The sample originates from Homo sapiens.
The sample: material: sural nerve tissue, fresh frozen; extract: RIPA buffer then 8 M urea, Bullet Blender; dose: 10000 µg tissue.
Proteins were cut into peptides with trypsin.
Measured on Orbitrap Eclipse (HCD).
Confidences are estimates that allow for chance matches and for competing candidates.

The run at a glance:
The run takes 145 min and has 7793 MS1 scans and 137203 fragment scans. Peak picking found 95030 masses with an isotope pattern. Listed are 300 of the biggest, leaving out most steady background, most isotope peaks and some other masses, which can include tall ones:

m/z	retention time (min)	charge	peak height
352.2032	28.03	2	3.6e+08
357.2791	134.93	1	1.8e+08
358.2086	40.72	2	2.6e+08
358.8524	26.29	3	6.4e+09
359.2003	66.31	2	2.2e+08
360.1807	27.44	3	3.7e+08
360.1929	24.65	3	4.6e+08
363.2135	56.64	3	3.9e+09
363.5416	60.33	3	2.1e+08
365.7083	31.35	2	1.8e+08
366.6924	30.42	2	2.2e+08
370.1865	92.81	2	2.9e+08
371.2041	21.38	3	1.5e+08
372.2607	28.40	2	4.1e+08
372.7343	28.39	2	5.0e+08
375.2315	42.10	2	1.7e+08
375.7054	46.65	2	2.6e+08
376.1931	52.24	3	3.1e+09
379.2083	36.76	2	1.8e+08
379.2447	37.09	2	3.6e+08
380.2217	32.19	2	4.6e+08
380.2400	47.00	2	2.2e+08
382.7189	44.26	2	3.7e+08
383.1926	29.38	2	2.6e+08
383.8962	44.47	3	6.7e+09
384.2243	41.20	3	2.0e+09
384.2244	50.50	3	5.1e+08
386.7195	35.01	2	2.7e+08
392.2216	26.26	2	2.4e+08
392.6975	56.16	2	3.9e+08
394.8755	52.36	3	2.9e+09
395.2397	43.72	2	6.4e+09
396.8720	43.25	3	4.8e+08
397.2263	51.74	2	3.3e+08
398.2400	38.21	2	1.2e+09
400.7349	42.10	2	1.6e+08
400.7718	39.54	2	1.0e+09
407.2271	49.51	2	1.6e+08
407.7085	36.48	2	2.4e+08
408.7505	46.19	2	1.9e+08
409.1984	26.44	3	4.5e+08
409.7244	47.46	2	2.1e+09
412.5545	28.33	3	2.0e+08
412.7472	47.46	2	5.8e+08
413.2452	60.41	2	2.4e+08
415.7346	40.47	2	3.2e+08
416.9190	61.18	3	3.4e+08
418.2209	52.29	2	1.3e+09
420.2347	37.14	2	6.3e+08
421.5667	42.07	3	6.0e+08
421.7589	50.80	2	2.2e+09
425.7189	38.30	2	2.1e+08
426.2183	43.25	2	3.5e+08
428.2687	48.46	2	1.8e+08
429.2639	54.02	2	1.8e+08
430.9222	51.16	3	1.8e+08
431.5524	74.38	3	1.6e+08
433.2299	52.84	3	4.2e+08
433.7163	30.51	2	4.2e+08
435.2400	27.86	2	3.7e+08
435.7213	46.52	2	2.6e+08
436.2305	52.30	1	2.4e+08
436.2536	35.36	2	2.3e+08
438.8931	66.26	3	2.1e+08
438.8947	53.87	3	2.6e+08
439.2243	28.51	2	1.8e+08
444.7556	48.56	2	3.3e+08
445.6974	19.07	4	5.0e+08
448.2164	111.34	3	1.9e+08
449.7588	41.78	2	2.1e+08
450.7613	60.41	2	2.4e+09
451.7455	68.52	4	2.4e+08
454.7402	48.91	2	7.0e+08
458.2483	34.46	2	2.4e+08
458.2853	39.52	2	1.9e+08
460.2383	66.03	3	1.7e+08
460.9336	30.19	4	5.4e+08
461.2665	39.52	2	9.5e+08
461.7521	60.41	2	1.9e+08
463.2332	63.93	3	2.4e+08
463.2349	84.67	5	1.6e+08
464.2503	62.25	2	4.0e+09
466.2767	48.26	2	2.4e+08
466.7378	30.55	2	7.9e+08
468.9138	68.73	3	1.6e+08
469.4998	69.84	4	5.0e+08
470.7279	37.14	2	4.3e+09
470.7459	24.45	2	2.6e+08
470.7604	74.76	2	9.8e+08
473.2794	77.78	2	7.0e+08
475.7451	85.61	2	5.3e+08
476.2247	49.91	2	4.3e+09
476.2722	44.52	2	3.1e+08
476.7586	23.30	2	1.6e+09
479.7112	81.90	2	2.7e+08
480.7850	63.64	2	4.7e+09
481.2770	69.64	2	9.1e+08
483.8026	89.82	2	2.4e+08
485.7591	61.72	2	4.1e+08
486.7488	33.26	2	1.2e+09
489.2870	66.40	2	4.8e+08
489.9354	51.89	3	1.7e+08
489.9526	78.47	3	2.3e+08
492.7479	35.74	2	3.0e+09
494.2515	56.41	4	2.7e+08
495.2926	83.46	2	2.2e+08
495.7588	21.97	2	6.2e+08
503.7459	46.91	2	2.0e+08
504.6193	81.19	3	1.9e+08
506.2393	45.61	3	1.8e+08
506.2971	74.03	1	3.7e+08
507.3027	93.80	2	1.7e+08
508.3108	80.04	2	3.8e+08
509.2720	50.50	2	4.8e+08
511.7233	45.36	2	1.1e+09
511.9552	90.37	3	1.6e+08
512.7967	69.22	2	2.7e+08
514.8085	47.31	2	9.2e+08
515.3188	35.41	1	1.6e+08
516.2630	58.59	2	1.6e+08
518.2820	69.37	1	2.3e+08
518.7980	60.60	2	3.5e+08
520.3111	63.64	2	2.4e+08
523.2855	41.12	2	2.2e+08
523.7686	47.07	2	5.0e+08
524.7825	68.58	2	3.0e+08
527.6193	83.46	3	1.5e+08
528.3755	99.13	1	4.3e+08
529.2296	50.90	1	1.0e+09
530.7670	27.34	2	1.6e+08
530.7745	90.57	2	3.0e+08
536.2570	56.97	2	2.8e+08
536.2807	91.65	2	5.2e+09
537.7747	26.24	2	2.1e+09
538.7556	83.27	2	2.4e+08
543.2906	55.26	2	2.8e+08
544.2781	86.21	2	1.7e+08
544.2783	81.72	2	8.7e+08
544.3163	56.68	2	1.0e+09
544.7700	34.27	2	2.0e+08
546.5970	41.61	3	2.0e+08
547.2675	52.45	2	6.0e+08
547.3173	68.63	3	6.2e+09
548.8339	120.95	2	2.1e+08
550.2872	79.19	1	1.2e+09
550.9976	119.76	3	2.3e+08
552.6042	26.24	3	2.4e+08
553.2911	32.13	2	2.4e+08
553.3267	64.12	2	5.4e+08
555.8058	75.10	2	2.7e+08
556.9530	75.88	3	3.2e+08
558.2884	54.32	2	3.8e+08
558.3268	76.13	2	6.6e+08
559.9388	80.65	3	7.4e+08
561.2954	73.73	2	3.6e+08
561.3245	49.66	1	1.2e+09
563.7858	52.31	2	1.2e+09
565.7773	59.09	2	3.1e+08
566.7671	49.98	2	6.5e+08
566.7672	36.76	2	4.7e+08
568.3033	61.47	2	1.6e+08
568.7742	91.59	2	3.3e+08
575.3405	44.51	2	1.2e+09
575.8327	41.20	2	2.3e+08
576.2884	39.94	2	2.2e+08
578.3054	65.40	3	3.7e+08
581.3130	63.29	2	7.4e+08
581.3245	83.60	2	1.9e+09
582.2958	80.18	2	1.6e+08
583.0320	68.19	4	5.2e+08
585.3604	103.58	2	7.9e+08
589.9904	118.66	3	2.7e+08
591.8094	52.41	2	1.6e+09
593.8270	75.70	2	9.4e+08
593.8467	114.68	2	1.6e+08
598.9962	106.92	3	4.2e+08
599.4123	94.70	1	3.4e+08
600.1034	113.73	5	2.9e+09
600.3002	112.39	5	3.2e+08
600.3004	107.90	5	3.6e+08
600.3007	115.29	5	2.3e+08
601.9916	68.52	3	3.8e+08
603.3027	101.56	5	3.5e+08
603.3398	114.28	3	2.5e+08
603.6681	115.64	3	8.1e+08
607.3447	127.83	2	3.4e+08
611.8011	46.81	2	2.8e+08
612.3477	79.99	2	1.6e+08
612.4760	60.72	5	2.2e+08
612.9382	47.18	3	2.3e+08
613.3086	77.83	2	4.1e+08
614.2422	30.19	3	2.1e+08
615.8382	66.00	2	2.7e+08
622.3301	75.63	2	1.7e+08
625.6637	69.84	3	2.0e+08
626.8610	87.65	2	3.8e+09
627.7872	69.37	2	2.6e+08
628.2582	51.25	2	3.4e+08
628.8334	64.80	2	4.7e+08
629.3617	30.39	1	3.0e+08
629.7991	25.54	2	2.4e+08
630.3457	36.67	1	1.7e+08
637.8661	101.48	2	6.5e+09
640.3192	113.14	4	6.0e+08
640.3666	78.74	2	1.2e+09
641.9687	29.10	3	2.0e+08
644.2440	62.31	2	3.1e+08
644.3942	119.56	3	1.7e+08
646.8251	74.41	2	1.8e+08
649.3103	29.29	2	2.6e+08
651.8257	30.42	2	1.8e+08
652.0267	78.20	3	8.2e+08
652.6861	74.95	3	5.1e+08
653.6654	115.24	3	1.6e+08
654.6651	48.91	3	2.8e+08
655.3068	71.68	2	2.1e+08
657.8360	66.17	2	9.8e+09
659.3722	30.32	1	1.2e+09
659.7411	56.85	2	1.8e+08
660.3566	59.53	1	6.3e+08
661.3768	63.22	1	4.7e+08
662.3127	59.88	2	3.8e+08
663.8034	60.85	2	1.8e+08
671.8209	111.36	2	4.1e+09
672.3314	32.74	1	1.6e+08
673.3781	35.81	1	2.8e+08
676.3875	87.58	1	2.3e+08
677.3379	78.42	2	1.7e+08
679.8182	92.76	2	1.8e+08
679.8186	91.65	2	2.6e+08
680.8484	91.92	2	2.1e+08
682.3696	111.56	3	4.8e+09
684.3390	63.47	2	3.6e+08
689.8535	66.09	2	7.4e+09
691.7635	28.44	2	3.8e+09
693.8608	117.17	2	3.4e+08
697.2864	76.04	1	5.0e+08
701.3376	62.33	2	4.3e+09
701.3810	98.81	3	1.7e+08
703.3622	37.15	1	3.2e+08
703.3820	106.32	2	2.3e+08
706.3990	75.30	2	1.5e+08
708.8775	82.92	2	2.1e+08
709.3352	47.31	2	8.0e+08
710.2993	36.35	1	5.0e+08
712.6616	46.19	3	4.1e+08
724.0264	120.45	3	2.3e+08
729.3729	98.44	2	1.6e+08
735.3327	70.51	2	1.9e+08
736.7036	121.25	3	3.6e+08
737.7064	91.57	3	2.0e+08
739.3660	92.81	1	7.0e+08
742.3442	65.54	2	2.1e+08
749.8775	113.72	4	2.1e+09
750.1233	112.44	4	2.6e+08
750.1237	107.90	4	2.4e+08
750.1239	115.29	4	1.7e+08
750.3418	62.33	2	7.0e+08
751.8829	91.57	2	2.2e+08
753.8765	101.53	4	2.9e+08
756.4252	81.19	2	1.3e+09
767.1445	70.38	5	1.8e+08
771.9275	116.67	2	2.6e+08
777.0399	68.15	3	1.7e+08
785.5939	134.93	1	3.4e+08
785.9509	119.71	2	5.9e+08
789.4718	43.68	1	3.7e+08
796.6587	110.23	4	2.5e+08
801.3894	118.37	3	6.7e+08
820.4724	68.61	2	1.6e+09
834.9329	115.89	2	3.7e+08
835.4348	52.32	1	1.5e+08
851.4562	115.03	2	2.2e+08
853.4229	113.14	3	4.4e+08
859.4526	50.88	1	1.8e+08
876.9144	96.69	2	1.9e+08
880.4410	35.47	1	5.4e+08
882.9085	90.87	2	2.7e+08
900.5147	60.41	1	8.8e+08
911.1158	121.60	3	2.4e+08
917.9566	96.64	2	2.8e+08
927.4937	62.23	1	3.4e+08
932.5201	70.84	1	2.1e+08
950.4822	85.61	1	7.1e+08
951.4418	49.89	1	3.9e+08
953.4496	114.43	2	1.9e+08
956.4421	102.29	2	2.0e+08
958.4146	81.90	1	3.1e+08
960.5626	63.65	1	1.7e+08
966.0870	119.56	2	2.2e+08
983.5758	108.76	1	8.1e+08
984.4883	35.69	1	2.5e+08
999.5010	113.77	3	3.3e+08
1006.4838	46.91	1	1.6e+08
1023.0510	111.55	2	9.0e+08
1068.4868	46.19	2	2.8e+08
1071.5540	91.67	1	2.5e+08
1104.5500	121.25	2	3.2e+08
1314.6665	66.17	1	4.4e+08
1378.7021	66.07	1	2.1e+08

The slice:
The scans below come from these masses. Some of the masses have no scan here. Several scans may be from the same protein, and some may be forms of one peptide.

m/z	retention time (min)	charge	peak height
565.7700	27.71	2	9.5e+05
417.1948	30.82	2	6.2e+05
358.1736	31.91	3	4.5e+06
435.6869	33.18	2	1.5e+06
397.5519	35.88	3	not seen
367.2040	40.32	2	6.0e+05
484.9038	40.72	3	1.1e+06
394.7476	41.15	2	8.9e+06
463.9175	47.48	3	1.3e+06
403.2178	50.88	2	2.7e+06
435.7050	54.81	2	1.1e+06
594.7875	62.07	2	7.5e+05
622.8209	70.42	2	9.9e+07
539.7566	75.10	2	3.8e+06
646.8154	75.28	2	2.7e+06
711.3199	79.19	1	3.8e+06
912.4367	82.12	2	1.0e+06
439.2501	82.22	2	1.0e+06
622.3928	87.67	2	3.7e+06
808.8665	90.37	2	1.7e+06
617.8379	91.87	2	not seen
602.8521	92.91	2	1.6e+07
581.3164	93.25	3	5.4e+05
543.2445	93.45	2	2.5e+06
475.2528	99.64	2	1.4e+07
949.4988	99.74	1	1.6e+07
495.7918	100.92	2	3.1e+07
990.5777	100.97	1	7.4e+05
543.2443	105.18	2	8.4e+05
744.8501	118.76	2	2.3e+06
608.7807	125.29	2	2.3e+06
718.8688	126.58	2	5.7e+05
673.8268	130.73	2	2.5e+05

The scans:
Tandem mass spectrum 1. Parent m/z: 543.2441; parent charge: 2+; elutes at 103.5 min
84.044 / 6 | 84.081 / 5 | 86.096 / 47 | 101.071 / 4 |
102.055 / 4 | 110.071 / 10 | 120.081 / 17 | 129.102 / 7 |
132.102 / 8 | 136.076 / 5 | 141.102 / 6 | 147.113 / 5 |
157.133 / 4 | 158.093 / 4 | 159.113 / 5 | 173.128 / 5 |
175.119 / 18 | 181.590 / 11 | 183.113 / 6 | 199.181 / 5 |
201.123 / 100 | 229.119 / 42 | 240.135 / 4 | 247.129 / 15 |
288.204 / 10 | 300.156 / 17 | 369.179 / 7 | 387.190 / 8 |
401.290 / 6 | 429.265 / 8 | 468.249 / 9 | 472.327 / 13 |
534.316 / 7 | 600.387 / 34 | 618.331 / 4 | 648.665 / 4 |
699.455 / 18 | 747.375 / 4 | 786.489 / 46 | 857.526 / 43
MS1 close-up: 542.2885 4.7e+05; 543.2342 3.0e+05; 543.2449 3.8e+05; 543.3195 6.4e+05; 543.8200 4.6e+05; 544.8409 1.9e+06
Peaks accounted for:
- 132.102: y1
- 247.129: y2
- 229.119: y2-H2O
- 84.044: imm Q-NH3
- 86.096: imm L/I
- 101.071: imm Q
- 120.081: imm F
Putative peptide: TDM[Oxidation]FQTVDL (confidence 35%)
Source protein: Transgelin (TAGLN, Q01995), if the peptide is right

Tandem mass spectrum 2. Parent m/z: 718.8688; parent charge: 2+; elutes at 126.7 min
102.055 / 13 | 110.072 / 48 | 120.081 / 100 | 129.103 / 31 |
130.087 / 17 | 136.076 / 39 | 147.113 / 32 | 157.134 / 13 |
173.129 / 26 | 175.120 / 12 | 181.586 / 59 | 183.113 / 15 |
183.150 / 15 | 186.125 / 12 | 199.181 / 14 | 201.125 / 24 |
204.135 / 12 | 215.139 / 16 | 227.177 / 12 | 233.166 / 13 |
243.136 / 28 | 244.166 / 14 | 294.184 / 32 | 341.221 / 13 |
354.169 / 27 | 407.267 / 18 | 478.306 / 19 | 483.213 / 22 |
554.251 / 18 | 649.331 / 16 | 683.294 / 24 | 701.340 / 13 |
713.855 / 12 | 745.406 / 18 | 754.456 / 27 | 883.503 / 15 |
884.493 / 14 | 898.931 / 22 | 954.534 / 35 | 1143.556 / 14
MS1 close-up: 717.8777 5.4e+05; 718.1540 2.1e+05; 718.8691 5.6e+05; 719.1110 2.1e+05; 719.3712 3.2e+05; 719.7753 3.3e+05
Peaks accounted for:
- 147.113: y1
- 294.184: y2
- 407.267: y3
- 478.306: y4
- 754.456: y6
- 883.503: y7
- 954.534: y8
- 354.169: b3
- 483.213: b4
- 554.251: b5
- 683.294: b6
- 1143.556: b10
- 129.103: y1-H2O
- 130.087: y1-NH3
- 215.139: internal EL-CO
- 243.136: internal EL
- 102.055: imm E
- 120.081: imm F
- 136.076: imm Y
Putative peptide: [Gln->pyro-Glu]-QELEAEYLAIFK (confidence 99%)
Source protein: Sorting nexin-6 (SNX6, Q9UNH7) (or a close relative)

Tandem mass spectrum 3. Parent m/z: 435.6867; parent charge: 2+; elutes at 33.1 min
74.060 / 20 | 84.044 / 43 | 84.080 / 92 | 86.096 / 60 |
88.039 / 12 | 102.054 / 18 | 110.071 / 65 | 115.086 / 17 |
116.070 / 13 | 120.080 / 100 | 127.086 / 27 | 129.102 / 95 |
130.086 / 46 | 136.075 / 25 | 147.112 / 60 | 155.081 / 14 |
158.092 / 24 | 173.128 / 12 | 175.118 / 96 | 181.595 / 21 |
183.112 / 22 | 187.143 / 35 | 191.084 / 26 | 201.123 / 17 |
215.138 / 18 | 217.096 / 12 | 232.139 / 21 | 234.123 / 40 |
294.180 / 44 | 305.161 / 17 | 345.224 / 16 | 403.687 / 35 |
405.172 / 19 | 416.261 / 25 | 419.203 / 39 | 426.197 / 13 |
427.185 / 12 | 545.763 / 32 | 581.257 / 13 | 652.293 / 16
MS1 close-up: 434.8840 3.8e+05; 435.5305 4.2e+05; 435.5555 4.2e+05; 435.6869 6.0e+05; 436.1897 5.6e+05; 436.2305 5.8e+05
Peaks accounted for:
- 147.112: y1
- 294.180: y2
- 581.257: y5
- 652.293: y6
- 129.102: y1-H2O
- 130.086: y1-NH3
- 155.081: b2-CH4SO
- 191.084: a2
- 403.687: precursor-CH4SO++
- 84.080: imm K-NH3
- 88.039: imm D
- 120.080: imm F
Putative peptide: M[Oxidation]AADGDFK (confidence 99%)
Source protein: Galectin-1 (LGALS1, P09382)

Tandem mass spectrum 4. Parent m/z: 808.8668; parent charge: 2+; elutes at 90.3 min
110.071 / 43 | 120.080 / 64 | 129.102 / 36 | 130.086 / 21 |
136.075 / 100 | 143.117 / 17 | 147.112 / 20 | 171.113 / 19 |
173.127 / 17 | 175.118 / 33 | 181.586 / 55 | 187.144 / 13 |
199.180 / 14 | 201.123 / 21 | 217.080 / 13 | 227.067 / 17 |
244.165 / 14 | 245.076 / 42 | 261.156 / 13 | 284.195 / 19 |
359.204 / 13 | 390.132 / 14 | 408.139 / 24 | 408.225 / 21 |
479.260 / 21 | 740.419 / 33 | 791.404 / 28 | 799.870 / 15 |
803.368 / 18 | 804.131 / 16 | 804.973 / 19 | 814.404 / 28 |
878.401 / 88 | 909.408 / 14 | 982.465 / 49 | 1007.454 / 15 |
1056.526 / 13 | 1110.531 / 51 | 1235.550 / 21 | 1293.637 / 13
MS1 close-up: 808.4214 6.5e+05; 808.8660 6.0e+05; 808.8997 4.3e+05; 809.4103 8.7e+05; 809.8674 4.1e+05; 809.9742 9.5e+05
Peaks accounted for:
- 147.112: y1
- 261.156: y2
- 408.225: y3
- 479.260: y4
- 982.465: y9
- 1110.531: y10
- 245.076: b2
- 408.139: b3
- 129.102: y1-H2O
- 130.086: y1-NH3
- 878.401: y8-NH3
- 227.067: b2-H2O
- 390.132: b3-H2O
- 217.080: a2
- 143.117: internal VA-CO
- 171.113: internal VA
- 120.080: imm F
- 136.075: imm Y
Putative peptide: EDYVQSMDVAAFNK (confidence 99%)
Source protein: Elongation factor 1-beta (EEF1B2, P24534)

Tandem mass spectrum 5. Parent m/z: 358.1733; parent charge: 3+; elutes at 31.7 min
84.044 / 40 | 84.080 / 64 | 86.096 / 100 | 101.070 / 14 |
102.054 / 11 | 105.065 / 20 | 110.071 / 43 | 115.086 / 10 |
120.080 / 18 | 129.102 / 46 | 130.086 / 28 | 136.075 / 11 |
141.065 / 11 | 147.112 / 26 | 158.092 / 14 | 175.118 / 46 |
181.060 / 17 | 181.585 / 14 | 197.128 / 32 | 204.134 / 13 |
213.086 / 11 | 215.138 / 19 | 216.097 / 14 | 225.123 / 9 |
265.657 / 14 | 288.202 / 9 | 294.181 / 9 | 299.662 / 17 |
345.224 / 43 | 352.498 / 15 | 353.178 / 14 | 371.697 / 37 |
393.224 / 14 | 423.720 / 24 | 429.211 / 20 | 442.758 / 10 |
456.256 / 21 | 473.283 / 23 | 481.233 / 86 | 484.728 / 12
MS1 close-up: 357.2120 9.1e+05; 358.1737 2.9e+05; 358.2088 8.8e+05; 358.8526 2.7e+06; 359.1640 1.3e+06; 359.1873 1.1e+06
Peaks accounted for:
- 147.112: y1
- 294.181: y2
- 265.657: y4++
- 371.697: y6++
- 429.211: y7++
- 216.097: b2
- 129.102: y1-H2O
- 130.086: y1-NH3
- 484.728: y8-NH3++
- 352.498: precursor-NH3+++
- 84.044: imm Q-NH3
- 84.080: imm K-NH3
- 101.070: imm Q
- 110.071: imm H
- 120.080: imm F
Putative peptide: SQDPDVHFK (confidence 99%)
Source protein: Clathrin heavy chain 1 (CLTC, Q00610)

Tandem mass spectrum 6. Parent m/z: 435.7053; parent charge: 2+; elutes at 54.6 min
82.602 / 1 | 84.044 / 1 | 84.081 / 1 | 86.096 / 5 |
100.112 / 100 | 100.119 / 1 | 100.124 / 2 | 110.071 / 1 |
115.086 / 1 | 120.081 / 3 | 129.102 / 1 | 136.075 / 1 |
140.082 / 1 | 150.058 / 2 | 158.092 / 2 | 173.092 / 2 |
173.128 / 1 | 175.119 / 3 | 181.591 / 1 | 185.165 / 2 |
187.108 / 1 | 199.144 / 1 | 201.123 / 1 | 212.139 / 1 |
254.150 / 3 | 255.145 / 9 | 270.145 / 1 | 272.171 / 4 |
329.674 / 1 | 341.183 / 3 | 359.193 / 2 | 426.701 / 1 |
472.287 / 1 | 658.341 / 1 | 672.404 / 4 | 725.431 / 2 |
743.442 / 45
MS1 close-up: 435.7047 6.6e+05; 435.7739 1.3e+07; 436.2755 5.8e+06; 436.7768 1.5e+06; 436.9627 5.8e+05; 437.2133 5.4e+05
Peaks accounted for:
- 150.058: y1
- 426.701: precursor-H2O++
- 84.044: imm E-H2O
Putative peptide: VPENPPSM (confidence 35%)
Source protein: Transgelin (TAGLN, Q01995), if the peptide is right

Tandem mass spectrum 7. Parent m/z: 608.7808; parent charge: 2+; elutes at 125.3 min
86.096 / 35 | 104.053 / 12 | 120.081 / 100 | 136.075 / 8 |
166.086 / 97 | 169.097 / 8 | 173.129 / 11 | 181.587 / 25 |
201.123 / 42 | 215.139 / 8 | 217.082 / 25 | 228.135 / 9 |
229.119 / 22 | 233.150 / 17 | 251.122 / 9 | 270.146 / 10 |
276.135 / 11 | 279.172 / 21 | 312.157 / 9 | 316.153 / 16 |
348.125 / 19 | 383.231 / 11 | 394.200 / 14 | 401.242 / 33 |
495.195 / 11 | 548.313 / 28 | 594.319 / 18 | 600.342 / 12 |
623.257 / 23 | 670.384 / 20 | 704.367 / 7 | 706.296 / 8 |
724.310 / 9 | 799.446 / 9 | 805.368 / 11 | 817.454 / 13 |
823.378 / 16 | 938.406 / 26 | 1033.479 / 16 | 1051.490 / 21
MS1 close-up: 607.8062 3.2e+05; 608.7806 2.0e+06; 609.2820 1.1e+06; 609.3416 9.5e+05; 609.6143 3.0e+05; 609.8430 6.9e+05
Peaks accounted for:
- 166.086: y1
- 279.172: y2
- 394.200: y3
- 594.319: y5
- 217.082: b2
- 348.125: b3
- 495.195: b4
- 623.257: b5
- 724.310: b6
- 823.378: b7
- 938.406: b8
- 1051.490: b9
- 704.367: y6-H2O
- 706.296: b6-H2O
- 805.368: b7-H2O
- 1033.479: b9-H2O
- 173.129: internal TV-CO
- 201.123: internal TV
- 229.119: internal DL
- 276.135: internal FQ
- 316.153: internal TVD
- 86.096: imm L/I
- 104.053: imm M
- 120.081: imm F
Putative peptide: TDMFQTVDLF (confidence 99%)
Source protein: Transgelin (TAGLN, Q01995)

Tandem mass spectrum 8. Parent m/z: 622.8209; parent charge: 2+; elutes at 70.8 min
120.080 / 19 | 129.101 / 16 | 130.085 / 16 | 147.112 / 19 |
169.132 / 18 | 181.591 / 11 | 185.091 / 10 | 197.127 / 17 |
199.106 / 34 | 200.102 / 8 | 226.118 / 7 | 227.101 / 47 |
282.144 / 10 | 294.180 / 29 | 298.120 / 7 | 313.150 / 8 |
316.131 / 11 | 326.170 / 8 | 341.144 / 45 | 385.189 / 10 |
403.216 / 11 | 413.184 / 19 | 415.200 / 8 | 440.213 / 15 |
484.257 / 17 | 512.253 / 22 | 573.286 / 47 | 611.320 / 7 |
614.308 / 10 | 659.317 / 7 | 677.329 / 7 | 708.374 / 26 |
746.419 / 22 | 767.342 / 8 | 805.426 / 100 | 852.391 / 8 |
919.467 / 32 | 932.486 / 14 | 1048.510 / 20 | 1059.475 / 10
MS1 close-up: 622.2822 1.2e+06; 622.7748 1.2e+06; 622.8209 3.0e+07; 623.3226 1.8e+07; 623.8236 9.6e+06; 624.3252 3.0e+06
Peaks accounted for:
- 147.112: y1
- 294.180: y2
- 611.320: y5
- 708.374: y6
- 805.426: y7
- 403.216: y7++
- 919.467: y8
- 1048.510: y9
- 573.286: y10++
- 197.127: b2
- 326.170: b3
- 440.213: b4
- 852.391: b8
- 129.101: y1-H2O
- 130.085: y1-NH3
- 169.132: a2
- 614.308: precursor-NH3++
- 185.091: internal PS
- 199.106: internal PE-CO
- 227.101: internal PE
- 282.144: internal PPS
- 298.120: internal PSM-H2O
- 316.131: internal PSM
- 341.144: internal PEN
- 413.184: internal PPSM
- 415.200: internal PSMV
- 512.253: internal PPSMV
- 659.317: internal PPSMVF
- 120.080: imm F
Putative peptide: VPENPPSMVFK (confidence 99%)
Source protein: Transgelin (TAGLN, Q01995)

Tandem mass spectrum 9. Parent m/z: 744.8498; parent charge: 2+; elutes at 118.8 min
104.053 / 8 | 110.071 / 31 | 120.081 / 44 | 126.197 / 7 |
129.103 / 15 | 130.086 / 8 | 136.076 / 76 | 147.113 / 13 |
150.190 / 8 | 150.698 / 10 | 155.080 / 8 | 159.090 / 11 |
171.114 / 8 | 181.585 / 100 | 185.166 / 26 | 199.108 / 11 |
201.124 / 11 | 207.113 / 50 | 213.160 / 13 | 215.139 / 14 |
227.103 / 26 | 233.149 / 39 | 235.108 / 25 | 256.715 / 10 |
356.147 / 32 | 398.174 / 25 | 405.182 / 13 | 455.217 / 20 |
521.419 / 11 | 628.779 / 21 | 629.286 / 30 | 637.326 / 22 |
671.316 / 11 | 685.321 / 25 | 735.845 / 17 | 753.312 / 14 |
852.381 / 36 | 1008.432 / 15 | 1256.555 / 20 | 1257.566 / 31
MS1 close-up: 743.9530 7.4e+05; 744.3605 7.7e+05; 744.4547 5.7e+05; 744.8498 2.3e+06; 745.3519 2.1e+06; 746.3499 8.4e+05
Peaks accounted for:
- 233.149: y2
- 637.326: y6
- 235.108: b2
- 398.174: b3
- 753.312: b6
- 852.381: b7
- 1256.555: b11
- 215.139: y2-H2O
- 1008.432: b9-H2O
- 207.113: a2
- 735.845: precursor-H2O++
- 185.166: internal VL-CO
- 199.108: internal PE-CO
- 213.160: internal VL
- 227.103: internal PE
- 356.147: internal PEE
- 405.182: internal VSSM
- 455.217: internal PEEV
- 104.053: imm M
- 120.081: imm F
- 136.076: imm Y
- 1257.566: b11 isotope
Putative peptide: SFYPEEVSSMVLT (confidence 85%)
Source protein: Heat shock cognate 71 kDa protein (HSPA8, P11142)

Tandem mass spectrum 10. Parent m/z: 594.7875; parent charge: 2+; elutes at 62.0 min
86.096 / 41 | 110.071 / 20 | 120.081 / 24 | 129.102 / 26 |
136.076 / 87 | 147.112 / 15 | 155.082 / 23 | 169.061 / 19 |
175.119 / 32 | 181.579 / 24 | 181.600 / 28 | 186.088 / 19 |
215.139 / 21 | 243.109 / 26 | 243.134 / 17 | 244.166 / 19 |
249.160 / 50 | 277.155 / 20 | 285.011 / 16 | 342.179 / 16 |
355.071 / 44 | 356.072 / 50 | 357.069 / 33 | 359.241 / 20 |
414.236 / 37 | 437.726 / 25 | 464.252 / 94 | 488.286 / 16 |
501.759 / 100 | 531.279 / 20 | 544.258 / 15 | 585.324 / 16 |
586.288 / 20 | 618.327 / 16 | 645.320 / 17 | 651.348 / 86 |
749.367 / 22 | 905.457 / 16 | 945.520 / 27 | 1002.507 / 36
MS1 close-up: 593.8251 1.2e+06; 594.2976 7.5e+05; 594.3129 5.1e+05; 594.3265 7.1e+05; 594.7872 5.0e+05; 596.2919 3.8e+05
Peaks accounted for:
- 531.279: y5
- 645.320: y6
- 243.109: b2
- 342.179: b3
- 544.258: b5
Putative peptide: NQVAMNPTNTV (confidence 75%)
Source protein: Heat shock cognate 71 kDa protein (HSPA8, P11142), if the peptide is right

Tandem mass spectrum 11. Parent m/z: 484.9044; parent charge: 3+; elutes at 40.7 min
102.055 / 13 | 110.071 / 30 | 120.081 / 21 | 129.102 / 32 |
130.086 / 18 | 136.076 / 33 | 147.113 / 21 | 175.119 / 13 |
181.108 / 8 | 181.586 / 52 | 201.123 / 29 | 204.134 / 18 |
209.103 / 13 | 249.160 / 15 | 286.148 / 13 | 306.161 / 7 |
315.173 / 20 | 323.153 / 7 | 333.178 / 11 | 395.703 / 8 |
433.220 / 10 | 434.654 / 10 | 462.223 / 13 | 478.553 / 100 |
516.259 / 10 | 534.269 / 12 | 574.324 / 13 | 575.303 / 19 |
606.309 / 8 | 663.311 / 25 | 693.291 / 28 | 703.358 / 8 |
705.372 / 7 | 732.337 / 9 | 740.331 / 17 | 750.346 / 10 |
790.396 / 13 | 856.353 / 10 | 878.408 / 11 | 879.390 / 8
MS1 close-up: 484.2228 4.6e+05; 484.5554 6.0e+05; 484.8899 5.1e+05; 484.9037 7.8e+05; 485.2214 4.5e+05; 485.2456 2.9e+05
Peaks accounted for:
- 147.113: y1
- 204.134: y2
- 333.178: y3
- 462.223: y4
- 575.303: y5
- 703.358: y6
- 790.396: y7
- 395.703: y7++
- 286.148: b2
- 433.220: b3
- 534.269: b4
- 663.311: b5
- 750.346: b6
- 878.408: b7
- 129.102: y1-H2O
- 130.086: y1-NH3
- 516.259: b4-H2O
- 323.153: b5-H2O++
- 732.337: b6-H2O
- 102.055: imm E
- 120.081: imm F
Putative peptide: REFTESQLQ[Deamidated]EGK (confidence 90%); REFTESQ[Deamidated]LQEGK (confidence 10%)
Localization is not certain.
Source protein: Transgelin (TAGLN, Q01995)

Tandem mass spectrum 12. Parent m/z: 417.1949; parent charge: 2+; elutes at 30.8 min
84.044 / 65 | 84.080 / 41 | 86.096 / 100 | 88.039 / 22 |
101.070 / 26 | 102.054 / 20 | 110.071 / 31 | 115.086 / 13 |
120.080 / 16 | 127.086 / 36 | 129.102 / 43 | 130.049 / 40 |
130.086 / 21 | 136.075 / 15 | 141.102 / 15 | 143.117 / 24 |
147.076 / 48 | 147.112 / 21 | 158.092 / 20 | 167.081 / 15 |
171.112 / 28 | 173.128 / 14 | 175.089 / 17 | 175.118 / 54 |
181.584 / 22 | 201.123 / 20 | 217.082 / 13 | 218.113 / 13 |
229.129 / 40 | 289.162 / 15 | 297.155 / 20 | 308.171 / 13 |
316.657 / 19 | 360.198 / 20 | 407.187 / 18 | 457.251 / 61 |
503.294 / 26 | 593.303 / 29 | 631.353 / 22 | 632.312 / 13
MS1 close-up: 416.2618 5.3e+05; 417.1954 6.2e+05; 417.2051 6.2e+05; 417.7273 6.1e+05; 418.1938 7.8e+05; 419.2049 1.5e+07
Peaks accounted for: no assignments
Putative peptide: unidentified

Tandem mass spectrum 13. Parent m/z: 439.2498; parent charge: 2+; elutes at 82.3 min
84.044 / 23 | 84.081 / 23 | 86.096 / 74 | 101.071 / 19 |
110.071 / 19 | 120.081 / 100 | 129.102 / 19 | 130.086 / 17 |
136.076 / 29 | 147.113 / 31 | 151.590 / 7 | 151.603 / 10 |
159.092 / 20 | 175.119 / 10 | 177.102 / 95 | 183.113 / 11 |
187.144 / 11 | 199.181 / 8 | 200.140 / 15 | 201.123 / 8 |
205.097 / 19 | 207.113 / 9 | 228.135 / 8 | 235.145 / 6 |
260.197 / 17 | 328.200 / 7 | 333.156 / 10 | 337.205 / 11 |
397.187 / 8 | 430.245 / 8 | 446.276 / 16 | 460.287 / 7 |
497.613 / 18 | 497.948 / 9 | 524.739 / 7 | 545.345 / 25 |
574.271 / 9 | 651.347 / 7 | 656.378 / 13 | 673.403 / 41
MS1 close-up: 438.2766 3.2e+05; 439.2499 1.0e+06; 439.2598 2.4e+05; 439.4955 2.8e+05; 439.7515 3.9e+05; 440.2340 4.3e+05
Peaks accounted for:
- 147.113: y1
- 260.197: y2
- 446.276: y3
- 545.345: y4
- 673.403: y5
- 337.205: y5++
- 205.097: b2
- 333.156: b3
- 129.102: y1-H2O
- 130.086: y1-NH3
- 656.378: y5-NH3
- 177.102: a2
- 430.245: precursor-H2O++
- 200.140: internal QV-CO
- 228.135: internal QV
- 84.044: imm Q-NH3
- 84.081: imm K-NH3
- 86.096: imm L/I
- 101.071: imm Q
- 120.081: imm F
- 159.092: imm W
Putative peptide: GFQVWLK (confidence 98%)
Source protein: Transgelin (TAGLN, Q01995)

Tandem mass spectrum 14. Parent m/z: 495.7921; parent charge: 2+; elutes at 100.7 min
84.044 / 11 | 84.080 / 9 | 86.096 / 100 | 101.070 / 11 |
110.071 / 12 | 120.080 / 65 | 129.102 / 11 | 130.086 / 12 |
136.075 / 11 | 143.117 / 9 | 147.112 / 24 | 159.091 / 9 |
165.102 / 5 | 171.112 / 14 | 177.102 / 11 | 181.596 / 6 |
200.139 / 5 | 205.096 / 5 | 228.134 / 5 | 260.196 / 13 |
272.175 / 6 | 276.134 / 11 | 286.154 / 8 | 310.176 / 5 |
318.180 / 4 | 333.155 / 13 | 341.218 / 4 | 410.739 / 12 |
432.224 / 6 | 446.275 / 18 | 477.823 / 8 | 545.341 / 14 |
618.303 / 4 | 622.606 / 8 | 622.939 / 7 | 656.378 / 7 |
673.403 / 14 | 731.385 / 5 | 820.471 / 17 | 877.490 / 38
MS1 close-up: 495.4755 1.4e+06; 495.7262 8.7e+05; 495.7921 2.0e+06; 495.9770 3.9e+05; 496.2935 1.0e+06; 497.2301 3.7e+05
Against scan 13, this peptide measures about 113.08 Da heavier. Shared peaks include scan 13's y1, y2, y3, y4 and y5. Shifted by that mass: that scan's b2 to 318.180 (b3 here).
Peaks accounted for:
- 147.112: y1
- 260.196: y2
- 446.275: y3
- 545.341: y4
- 673.403: y5
- 820.471: y6
- 410.739: y6++
- 877.490: y7
- 171.112: b2
- 318.180: b3
- 731.385: b6
- 129.102: y1-H2O
- 130.086: y1-NH3
- 656.378: y5-NH3
- 143.117: a2
- 177.102: internal GF-CO
- 200.139: internal QV-CO
- 205.096: internal GF
- 228.134: internal QV
- 276.134: internal FQ
- 286.154: internal VW
- 333.155: internal GFQ
- 432.224: internal GFQV
- 84.044: imm Q-NH3
- 84.080: imm K-NH3
- 86.096: imm L/I
- 101.070: imm Q
- 120.080: imm F
- 159.091: imm W
Putative peptide: LGFQVWLK (confidence 99%)
Source protein: Transgelin (TAGLN, Q01995)

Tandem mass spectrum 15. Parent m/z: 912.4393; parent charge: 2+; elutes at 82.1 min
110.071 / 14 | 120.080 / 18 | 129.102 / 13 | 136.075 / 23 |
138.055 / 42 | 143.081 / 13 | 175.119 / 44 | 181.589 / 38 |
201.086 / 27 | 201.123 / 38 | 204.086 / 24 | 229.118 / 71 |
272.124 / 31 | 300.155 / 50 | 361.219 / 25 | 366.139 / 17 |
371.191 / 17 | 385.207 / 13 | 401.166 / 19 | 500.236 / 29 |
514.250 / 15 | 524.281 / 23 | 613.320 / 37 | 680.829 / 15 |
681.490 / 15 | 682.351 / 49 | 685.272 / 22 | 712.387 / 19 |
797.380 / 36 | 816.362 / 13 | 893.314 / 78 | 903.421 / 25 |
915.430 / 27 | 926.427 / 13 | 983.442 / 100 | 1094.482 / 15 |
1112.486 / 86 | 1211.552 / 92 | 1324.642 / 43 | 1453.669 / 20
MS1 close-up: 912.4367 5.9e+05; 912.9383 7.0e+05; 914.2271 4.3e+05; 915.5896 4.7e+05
Peaks accounted for:
- 175.119: y1
- 361.219: y3
- 524.281: y4
- 682.351: y6
- 797.380: y7
- 926.427: y8
- 983.442: y9
- 1112.486: y10
- 1211.552: y11
- 1324.642: y12
- 1453.669: y13
- 229.118: b2
- 300.155: b3
- 371.191: b4
- 500.236: b5
- 613.320: b6
- 712.387: b7
- 1094.482: y10-H2O
- 201.123: a2
- 903.421: precursor-H2O++
- 143.081: internal AA
- 201.086: internal EA
- 272.124: internal EAA
- 385.207: internal AAEI
- 401.166: internal EAAE
- 136.075: imm Y
Putative peptide: VEAAEIVEGEDSAYSVR (confidence 99%)
Source protein: Filamin-C (FLNC, Q14315)

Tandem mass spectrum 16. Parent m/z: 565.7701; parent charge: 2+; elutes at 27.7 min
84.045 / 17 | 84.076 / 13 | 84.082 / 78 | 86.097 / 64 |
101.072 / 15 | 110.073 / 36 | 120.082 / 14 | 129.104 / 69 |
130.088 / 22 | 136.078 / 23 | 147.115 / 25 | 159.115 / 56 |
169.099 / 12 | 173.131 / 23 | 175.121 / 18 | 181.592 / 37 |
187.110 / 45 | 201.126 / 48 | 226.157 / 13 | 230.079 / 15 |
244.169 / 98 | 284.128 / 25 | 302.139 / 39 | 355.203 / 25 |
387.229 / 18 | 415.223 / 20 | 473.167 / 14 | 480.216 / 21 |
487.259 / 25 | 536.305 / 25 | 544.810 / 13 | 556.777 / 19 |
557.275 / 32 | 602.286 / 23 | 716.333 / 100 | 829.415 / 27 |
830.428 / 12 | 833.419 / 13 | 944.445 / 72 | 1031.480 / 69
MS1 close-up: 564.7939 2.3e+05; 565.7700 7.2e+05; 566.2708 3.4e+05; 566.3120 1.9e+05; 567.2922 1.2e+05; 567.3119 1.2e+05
Peaks accounted for:
- 147.115: y1
- 244.169: y2
- 487.259: y4
- 602.286: y5
- 716.333: y6
- 829.415: y7
- 944.445: y8
- 1031.480: y9
- 187.110: b2
- 302.139: b3
- 415.223: b4
- 129.104: y1-H2O
- 130.088: y1-NH3
- 226.157: y2-H2O
- 355.203: y3-H2O
- 169.099: b2-H2O
- 284.128: b3-H2O
- 159.115: a2
- 387.229: a4
- 556.777: precursor-H2O++
- 230.079: internal ND
- 473.167: internal NDNE
- 84.045: imm E-H2O
- 84.082: imm K-NH3
- 86.097: imm L/I
Putative peptide: VSDINDNEPK (confidence 99%)
Source protein: Cadherin-19 (CDH19, Q9H159)

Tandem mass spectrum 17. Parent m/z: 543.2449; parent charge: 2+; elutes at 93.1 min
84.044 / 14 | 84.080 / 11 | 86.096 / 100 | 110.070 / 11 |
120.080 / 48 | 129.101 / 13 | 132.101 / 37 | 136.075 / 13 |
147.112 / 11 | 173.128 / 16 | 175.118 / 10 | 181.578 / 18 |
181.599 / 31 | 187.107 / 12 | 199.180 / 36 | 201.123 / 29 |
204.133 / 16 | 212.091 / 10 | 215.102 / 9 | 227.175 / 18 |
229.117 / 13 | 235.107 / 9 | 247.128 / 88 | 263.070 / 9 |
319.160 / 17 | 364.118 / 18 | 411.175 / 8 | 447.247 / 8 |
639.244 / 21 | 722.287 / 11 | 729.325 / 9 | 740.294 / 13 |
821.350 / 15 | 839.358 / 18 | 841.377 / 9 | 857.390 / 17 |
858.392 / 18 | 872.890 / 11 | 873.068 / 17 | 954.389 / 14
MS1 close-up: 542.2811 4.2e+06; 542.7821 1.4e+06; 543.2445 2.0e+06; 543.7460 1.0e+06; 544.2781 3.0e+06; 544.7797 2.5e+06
Peaks accounted for:
- 132.101: y1
- 247.128: y2
- 447.247: y4
- 364.118: b3
- 639.244: b5
- 740.294: b6
- 839.358: b7
- 954.389: b8
- 229.117: y2-H2O
- 722.287: b6-H2O
- 821.350: b7-H2O
- 173.128: internal TV-CO
- 187.107: internal VD-CO
- 201.123: internal TV
- 215.102: internal VD
- 263.070: internal DM[Oxidation]
- 84.044: imm Q-NH3
- 86.096: imm L/I
- 120.080: imm F
Putative peptide: TDM[Oxidation]FQTVDL (confidence 99%)
Source protein: Transgelin (TAGLN, Q01995)

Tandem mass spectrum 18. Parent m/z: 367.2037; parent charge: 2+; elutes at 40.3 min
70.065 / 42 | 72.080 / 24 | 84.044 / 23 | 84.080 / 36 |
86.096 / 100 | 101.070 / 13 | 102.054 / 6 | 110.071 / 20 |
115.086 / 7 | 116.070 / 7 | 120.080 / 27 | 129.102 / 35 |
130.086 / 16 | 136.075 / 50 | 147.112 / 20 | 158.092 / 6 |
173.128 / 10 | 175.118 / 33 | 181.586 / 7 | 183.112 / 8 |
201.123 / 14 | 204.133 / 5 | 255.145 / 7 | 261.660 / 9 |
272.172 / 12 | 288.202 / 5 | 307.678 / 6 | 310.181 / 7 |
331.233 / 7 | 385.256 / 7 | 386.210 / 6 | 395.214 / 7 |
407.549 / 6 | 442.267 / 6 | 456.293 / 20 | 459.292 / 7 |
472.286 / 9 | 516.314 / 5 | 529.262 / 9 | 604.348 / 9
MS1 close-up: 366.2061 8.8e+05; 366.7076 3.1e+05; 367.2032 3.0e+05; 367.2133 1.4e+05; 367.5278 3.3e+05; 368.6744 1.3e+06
Peaks accounted for:
- 175.118: y1
- 272.172: y2
- 385.256: y3
- 456.293: y4
- 310.181: y5++
- 158.092: y1-NH3
- 255.145: y2-NH3
- 70.065: imm P
- 86.096: imm L/I
- 136.075: imm Y
Putative peptide: GGYAIPR (confidence 99%)
Source protein: Filamin-C (FLNC, Q14315)

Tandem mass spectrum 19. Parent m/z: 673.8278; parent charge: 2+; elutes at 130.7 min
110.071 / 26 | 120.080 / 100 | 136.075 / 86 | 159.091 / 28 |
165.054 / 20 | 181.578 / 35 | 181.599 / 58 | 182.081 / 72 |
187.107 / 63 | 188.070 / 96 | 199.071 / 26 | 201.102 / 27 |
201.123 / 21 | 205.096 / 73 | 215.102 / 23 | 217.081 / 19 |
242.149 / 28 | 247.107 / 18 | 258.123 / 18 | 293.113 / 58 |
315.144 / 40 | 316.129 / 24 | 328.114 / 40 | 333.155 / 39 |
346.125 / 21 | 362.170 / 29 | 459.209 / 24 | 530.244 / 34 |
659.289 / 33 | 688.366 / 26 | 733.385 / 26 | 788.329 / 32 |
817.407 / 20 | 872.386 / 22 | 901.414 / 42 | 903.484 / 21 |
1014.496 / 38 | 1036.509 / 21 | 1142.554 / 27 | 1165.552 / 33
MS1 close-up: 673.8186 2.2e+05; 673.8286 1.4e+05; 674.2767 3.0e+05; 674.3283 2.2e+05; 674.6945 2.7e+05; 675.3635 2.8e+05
Peaks accounted for:
- 205.096: y1
- 333.155: y2
- 688.366: y5
- 817.407: y6
- 217.081: b2
- 346.125: b3
- 459.209: b4
- 530.244: b5
- 659.289: b6
- 788.329: b7
- 901.414: b8
- 1014.496: b9
- 1142.554: b10
- 315.144: y2-H2O
- 316.129: y2-NH3
- 199.071: b2-H2O
- 328.114: b3-H2O
- 159.091: imm W
Putative peptide: DTELAEELLQW (confidence 99%)
Source protein: Clathrin heavy chain 1 (CLTC, Q00610)

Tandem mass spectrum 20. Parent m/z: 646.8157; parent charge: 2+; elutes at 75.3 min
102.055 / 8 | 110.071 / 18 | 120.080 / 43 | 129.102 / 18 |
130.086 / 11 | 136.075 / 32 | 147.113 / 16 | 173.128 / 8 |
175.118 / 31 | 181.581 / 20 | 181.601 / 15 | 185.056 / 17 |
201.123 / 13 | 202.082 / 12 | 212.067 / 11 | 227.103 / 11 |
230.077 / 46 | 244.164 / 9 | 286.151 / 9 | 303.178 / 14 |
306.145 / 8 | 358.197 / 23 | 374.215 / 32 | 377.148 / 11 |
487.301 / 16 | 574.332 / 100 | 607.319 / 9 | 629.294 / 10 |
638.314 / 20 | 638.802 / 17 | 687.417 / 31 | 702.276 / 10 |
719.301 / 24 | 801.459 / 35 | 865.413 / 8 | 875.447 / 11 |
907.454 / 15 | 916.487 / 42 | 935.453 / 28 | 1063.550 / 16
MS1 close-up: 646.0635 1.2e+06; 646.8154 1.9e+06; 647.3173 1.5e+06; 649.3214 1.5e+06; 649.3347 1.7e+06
Peaks accounted for:
- 175.118: y1
- 303.178: y2
- 374.215: y3
- 487.301: y4
- 574.332: y5
- 687.417: y6
- 801.459: y7
- 916.487: y8
- 1063.550: y9
- 230.077: b2
- 377.148: b3
- 719.301: b6
- 286.151: y2-NH3
- 212.067: b2-H2O
- 702.276: b6-NH3
- 202.082: a2
- 173.128: internal IS-CO
- 201.123: internal IS
- 120.080: imm F
Putative peptide: DNFDNISLAQR (confidence 99%)
Source protein: Clathrin heavy chain 1 (CLTC, Q00610)

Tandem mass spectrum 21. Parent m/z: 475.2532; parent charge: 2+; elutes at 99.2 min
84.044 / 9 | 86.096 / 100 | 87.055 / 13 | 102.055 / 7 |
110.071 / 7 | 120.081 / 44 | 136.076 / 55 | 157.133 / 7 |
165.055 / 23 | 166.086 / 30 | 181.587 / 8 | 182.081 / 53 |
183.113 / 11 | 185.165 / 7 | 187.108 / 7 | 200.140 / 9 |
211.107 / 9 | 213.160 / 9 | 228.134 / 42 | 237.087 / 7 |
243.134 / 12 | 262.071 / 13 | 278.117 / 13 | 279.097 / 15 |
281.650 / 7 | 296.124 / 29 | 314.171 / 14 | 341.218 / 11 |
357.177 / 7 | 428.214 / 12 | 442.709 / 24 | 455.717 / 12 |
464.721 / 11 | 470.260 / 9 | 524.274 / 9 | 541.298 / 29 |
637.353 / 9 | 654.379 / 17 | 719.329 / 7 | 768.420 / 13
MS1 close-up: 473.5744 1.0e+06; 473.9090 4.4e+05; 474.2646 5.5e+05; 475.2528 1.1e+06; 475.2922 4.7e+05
Peaks accounted for:
- 182.081: y1
- 296.124: y2
- 228.134: b2
- 341.218: b3
- 470.260: b4
- 541.298: b5
- 654.379: b6
- 768.420: b7
- 279.097: y2-NH3
- 211.107: b2-NH3
- 524.274: b5-NH3
- 637.353: b6-NH3
- 200.140: a2
- 243.134: internal LE
- 314.171: internal LEA
- 357.177: internal NLE
- 428.214: internal NLEA
- 84.044: imm E-H2O
- 86.096: imm L/I
- 87.055: imm N
- 102.055: imm E
- 136.076: imm Y
Putative peptide: LNLEAINY (confidence 99%)
Source protein: Galectin-1 (LGALS1, P09382)

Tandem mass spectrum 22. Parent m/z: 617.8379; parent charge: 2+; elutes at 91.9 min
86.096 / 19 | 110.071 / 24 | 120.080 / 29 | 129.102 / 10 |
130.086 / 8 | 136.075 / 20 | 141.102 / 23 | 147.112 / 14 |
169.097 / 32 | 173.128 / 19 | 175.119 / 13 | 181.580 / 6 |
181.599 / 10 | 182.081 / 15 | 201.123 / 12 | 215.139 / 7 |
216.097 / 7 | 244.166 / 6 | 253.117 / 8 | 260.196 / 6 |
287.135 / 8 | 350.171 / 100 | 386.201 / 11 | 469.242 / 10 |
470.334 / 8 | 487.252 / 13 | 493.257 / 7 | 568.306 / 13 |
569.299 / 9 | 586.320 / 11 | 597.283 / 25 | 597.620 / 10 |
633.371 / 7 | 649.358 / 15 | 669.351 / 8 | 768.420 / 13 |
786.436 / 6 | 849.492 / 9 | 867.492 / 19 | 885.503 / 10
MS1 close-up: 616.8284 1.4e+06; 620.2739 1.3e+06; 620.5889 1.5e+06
Peaks accounted for:
- 182.081: y1
- 253.117: y2
- 350.171: y3
- 649.358: y6
- 201.123: b2
- 487.252: b5
- 586.320: b6
- 786.436: b8
- 885.503: b9
- 469.242: b5-H2O
- 568.306: b6-H2O
- 768.420: b8-H2O
- 867.492: b9-H2O
- 173.128: a2
- 141.102: internal PA-CO
- 169.097: internal PA
- 216.097: internal TN
- 287.135: internal TNA
- 386.201: internal VTNA
- 136.075: imm Y
Putative peptide: TVTNAVVTVPAY (confidence 99%)
Source protein: Heat shock cognate 71 kDa protein (HSPA8, P11142)

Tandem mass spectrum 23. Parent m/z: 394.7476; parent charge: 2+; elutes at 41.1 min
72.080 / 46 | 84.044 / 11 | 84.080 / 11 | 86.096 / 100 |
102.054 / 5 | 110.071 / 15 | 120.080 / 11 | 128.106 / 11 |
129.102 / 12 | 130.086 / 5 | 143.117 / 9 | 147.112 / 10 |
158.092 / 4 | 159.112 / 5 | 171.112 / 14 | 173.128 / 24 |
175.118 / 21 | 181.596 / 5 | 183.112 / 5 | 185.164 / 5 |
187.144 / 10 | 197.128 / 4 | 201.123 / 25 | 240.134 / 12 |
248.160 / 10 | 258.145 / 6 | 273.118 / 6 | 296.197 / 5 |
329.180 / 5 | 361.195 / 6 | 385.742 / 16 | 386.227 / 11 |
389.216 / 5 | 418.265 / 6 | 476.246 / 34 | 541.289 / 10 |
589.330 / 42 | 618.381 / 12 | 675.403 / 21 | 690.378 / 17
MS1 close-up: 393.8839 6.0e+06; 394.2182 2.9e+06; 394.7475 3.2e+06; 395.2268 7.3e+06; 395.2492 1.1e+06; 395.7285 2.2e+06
Peaks accounted for:
- 147.112: y1
- 248.160: y2
- 418.265: y4
- 618.381: y6
- 675.403: y7
- 171.112: b2
- 258.145: b3
- 129.102: y1-H2O
- 130.086: y1-NH3
- 201.123: y4-NH3++
- 240.134: b3-H2O
- 143.117: a2
- 385.742: precursor-H2O++
- 329.180: internal GSLA
- 72.080: imm V
- 84.080: imm K-NH3
- 86.096: imm L/I
Putative peptide: LGSLAVTK (confidence 99%)
Source protein: Transgelin (TAGLN, Q01995)

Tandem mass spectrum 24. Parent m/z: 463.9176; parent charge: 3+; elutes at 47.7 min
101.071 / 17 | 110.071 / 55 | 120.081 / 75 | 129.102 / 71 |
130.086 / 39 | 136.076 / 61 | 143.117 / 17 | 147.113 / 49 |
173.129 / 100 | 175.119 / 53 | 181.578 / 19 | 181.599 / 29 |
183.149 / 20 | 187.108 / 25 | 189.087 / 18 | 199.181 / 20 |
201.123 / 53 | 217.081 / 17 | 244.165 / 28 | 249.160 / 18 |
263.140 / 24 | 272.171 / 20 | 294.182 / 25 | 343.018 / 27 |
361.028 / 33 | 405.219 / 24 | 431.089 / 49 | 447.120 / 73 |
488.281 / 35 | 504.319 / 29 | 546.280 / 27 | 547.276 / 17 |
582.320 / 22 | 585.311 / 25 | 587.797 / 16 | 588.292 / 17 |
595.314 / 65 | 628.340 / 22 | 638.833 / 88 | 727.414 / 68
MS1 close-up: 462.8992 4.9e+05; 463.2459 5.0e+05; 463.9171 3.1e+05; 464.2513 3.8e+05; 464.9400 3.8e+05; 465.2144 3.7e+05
Peaks accounted for:
- 147.113: y1
- 294.182: y2
- 504.319: y4
- 595.314: y10++
- 638.833: y11++
- 201.123: b2
- 129.102: y1-H2O
- 130.086: y1-NH3
- 173.129: a2
- 120.081: imm F
Putative peptide: LSDVNDNKPIFK (confidence 90%)
Source protein: Cadherin-19 (CDH19, Q9H159)

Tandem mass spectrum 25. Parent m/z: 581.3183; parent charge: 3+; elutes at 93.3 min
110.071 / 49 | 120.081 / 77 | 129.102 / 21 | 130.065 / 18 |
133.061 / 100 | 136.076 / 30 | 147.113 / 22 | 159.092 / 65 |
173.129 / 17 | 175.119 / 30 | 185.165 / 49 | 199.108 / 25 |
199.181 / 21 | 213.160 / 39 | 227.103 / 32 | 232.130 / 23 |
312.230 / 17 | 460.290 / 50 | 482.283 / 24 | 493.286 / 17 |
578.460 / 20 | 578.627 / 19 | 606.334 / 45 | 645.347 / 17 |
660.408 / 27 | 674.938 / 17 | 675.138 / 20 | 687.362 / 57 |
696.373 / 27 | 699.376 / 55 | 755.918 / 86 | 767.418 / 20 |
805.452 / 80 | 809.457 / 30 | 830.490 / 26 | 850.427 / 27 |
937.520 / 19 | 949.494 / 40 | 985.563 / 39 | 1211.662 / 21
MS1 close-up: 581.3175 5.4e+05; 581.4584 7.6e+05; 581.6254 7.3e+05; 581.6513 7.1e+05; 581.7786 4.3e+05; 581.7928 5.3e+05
Peaks accounted for:
- 133.061: y1
- 232.130: y2
- 645.347: b6
- 985.563: b9
- 493.286: b9++
- 1211.662: b11
- 606.334: b11++
- 699.376: b12++
- 755.918: b13++
- 805.452: b14++
- 185.165: internal LV-CO
- 199.108: internal PE-CO
- 213.160: internal LV
- 227.103: internal PE
- 110.071: imm H
- 159.092: imm W
Putative peptide: AVVHTHLLNPEWLVN (confidence 90%)
Source protein: Clathrin heavy chain 1 (CLTC, Q00610) (or a close relative)

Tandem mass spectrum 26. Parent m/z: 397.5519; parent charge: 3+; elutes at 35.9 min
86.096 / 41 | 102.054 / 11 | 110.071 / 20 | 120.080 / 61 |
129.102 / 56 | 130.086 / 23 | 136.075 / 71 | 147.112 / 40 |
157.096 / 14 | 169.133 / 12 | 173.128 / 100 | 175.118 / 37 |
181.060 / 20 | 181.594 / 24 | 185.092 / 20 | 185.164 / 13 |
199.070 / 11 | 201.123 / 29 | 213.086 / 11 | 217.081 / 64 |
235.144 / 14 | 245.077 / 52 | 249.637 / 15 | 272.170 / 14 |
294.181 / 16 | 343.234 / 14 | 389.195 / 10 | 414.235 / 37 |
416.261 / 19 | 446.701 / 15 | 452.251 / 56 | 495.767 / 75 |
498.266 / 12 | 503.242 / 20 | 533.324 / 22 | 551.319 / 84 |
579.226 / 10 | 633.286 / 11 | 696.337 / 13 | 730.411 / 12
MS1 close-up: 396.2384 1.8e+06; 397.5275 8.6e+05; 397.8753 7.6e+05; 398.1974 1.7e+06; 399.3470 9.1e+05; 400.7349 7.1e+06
Peaks accounted for:
- 147.112: y1
- 343.234: y3
- 730.411: y7
- 414.235: y8++
- 495.767: y9++
- 201.123: b2
- 633.286: b6
- 129.102: y1-H2O
- 130.086: y1-NH3
- 173.128: a2
- 86.096: imm L/I
- 136.075: imm Y
Putative peptide: SLYPDGSKPVK (confidence 99%)
Source protein: Transgelin (TAGLN, Q01995)

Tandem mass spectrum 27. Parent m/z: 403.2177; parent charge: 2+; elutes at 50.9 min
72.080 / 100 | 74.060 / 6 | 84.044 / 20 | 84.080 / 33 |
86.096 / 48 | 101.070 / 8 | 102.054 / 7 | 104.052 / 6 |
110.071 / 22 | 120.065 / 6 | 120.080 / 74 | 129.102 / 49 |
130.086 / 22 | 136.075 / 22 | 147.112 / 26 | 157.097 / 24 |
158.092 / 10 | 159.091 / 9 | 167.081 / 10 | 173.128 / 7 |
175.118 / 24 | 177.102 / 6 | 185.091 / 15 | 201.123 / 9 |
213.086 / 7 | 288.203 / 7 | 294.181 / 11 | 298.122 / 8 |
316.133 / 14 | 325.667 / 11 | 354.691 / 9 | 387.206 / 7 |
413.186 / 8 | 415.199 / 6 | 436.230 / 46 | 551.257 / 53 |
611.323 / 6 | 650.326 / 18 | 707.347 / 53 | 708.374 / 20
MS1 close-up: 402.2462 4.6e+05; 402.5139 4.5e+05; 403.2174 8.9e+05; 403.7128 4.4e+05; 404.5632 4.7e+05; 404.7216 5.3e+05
Against scan 8, the neutral mass is about 439.21 Da lighter. The peaks in common include that scan's y1, y2, y5 and y6. Shifted by that mass: scan 8's b8 to 413.186 (b4 here).
Peaks accounted for:
- 147.112: y1
- 294.181: y2
- 611.323: y5
- 708.374: y6
- 354.691: y6++
- 413.186: b4
- 129.102: y1-H2O
- 130.086: y1-NH3
- 177.102: b2-H2O
- 298.122: internal PSM-H2O
- 316.133: internal PSM
- 415.199: internal PSMV
- 72.080: imm V
- 84.080: imm K-NH3
- 104.052: imm M
- 120.080: imm F
Putative peptide: PPSMVFK (confidence 98%)
Source protein: Transgelin (TAGLN, Q01995)

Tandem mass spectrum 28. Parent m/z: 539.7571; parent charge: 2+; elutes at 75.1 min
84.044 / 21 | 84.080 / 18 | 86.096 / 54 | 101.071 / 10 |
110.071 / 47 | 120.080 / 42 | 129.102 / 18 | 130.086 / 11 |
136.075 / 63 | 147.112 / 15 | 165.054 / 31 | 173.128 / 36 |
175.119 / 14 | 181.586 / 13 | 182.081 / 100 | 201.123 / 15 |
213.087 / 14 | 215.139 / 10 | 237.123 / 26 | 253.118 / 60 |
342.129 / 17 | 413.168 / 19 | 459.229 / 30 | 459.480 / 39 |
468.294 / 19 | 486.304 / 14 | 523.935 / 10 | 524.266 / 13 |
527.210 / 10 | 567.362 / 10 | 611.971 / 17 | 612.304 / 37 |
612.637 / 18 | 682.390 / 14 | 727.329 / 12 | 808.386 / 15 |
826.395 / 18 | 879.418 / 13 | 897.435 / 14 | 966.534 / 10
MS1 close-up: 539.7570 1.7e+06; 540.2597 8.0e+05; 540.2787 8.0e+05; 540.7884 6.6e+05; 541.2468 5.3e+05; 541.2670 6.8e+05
Peaks accounted for:
- 182.081: y1
- 253.118: y2
- 201.123: b2
- 727.329: b7
- 826.395: b8
- 897.435: b9
- 808.386: b8-H2O
- 879.418: b9-H2O
- 173.128: a2
- 213.087: internal PD
- 342.129: internal PDE
- 413.168: internal PDEA
- 84.044: imm E-H2O
- 86.096: imm L/I
- 136.075: imm Y
Putative peptide: SINPDEAVAY (confidence 70%)
Source protein: Heat shock cognate 71 kDa protein (HSPA8, P11142) (or a close relative), if the peptide is right

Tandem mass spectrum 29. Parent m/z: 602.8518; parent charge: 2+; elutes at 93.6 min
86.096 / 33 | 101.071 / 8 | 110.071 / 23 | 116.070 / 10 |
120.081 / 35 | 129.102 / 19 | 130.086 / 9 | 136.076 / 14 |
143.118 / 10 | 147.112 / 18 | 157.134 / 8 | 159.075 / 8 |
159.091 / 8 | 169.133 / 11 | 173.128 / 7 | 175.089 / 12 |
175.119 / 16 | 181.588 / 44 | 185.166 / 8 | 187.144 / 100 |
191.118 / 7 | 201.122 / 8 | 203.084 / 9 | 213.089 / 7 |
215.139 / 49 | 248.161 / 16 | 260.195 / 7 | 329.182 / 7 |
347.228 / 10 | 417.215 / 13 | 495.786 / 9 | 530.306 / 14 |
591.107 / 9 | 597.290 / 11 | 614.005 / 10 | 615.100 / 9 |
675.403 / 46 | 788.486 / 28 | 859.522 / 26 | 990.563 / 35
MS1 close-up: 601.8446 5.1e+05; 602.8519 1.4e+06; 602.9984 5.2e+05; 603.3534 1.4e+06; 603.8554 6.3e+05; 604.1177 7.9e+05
Against scan 23, this peptide measures about 416.21 Da heavier. Shared peaks include that scan's y1, y2 and y7.
Peaks accounted for:
- 147.112: y1
- 248.161: y2
- 347.228: y3
- 675.403: y7
- 788.486: y8
- 859.522: y9
- 990.563: y10
- 495.786: y10++
- 215.139: b2
- 417.215: b4
- 129.102: y1-H2O
- 130.086: y1-NH3
- 187.144: a2
- 173.128: internal SL-CO
- 175.089: internal MA-CO
- 201.122: internal SL
- 203.084: internal MA
- 329.182: internal ALGS
- 86.096: imm L/I
Putative peptide: TLMALGSLAVTK (confidence 99%)
Source protein: Transgelin (TAGLN, Q01995)

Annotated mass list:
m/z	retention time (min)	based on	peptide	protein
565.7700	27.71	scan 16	VSDINDNEPK	CDH19
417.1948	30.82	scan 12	no label	-
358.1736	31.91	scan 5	SQDPDVHFK	CLTC
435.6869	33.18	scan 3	M[Oxidation]AADGDFK	LGALS1
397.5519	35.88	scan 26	SLYPDGSKPVK	TAGLN
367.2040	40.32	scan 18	GGYAIPR	FLNC
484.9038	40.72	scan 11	REFTESQLQ[Deamidated]EGK (site uncertain)	TAGLN
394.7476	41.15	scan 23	LGSLAVTK	TAGLN
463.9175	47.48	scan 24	LSDVNDNKPIFK	CDH19
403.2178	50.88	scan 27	PPSMVFK	TAGLN
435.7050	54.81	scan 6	VPENPPSM (only a guess)	TAGLN, if the peptide is right
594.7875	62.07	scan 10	NQVAMNPTNTV (uncertain)	HSPA8, if the peptide is right
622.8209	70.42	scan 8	VPENPPSMVFK	TAGLN
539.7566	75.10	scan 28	SINPDEAVAY (uncertain)	HSPA8 (or a close relative), if the peptide is right
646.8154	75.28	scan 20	DNFDNISLAQR	CLTC
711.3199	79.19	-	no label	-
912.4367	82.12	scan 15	VEAAEIVEGEDSAYSVR	FLNC
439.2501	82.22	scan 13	GFQVWLK	TAGLN
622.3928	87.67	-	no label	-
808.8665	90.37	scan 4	EDYVQSMDVAAFNK	EEF1B2
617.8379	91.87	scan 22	TVTNAVVTVPAY	HSPA8
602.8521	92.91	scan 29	TLMALGSLAVTK	TAGLN
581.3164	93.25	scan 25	AVVHTHLLNPEWLVN	CLTC (or a close relative)
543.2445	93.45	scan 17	TDM[Oxidation]FQTVDL	TAGLN
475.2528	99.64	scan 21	LNLEAINY	LGALS1
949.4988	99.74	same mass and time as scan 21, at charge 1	LNLEAINY	LGALS1
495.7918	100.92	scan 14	LGFQVWLK	TAGLN
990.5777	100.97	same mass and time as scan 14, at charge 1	LGFQVWLK	TAGLN
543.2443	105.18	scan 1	TDM[Oxidation]FQTVDL (only a guess)	TAGLN, if the peptide is right
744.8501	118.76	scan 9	SFYPEEVSSMVLT	HSPA8
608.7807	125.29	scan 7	TDMFQTVDLF	TAGLN
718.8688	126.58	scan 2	[Gln->pyro-Glu]-QELEAEYLAIFK	SNX6 (or a close relative)
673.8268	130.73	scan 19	DTELAEELLQW	CLTC

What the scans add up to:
- Scans 3 and 21: 2 peptides of Galectin-1 (LGALS1, P09382). These scans cover residues 113-128 of its 135 residues.
- Scans 5, 19, 20 and 25: 4 peptides of Clathrin heavy chain 1 (CLTC, Q00610). These scans cover residues 639-653, 722-730, 1488-1498 and 1546-1556 of its 1675 residues. 1 of the peptides could also come from a close relative.
- Scans 7, 8, 11, 13, 14, 17, 23, 26, 27 and 29: 10 peptides of Transgelin (TAGLN, Q01995). These scans cover residues 50-57, 68-89, 109-118, 129-140 and 161-172 of its 201 residues. Scans 1 and 6 may belong here too.
- Scans 9 and 22: 2 peptides of Heat shock cognate 71 kDa protein (HSPA8, P11142). These scans cover residues 113-125 and 138-149 of its 646 residues. Scans 10 and 28 may belong here too.
- Scans 15 and 18: 2 peptides of Filamin-C (FLNC, Q14315). These scans cover residues 552-558 and 2261-2277 of its 2725 residues.
- Scans 16 and 24: 2 peptides of Cadherin-19 (CDH19, Q9H159). These scans cover residues 138-147 and 246-257 of its 772 residues.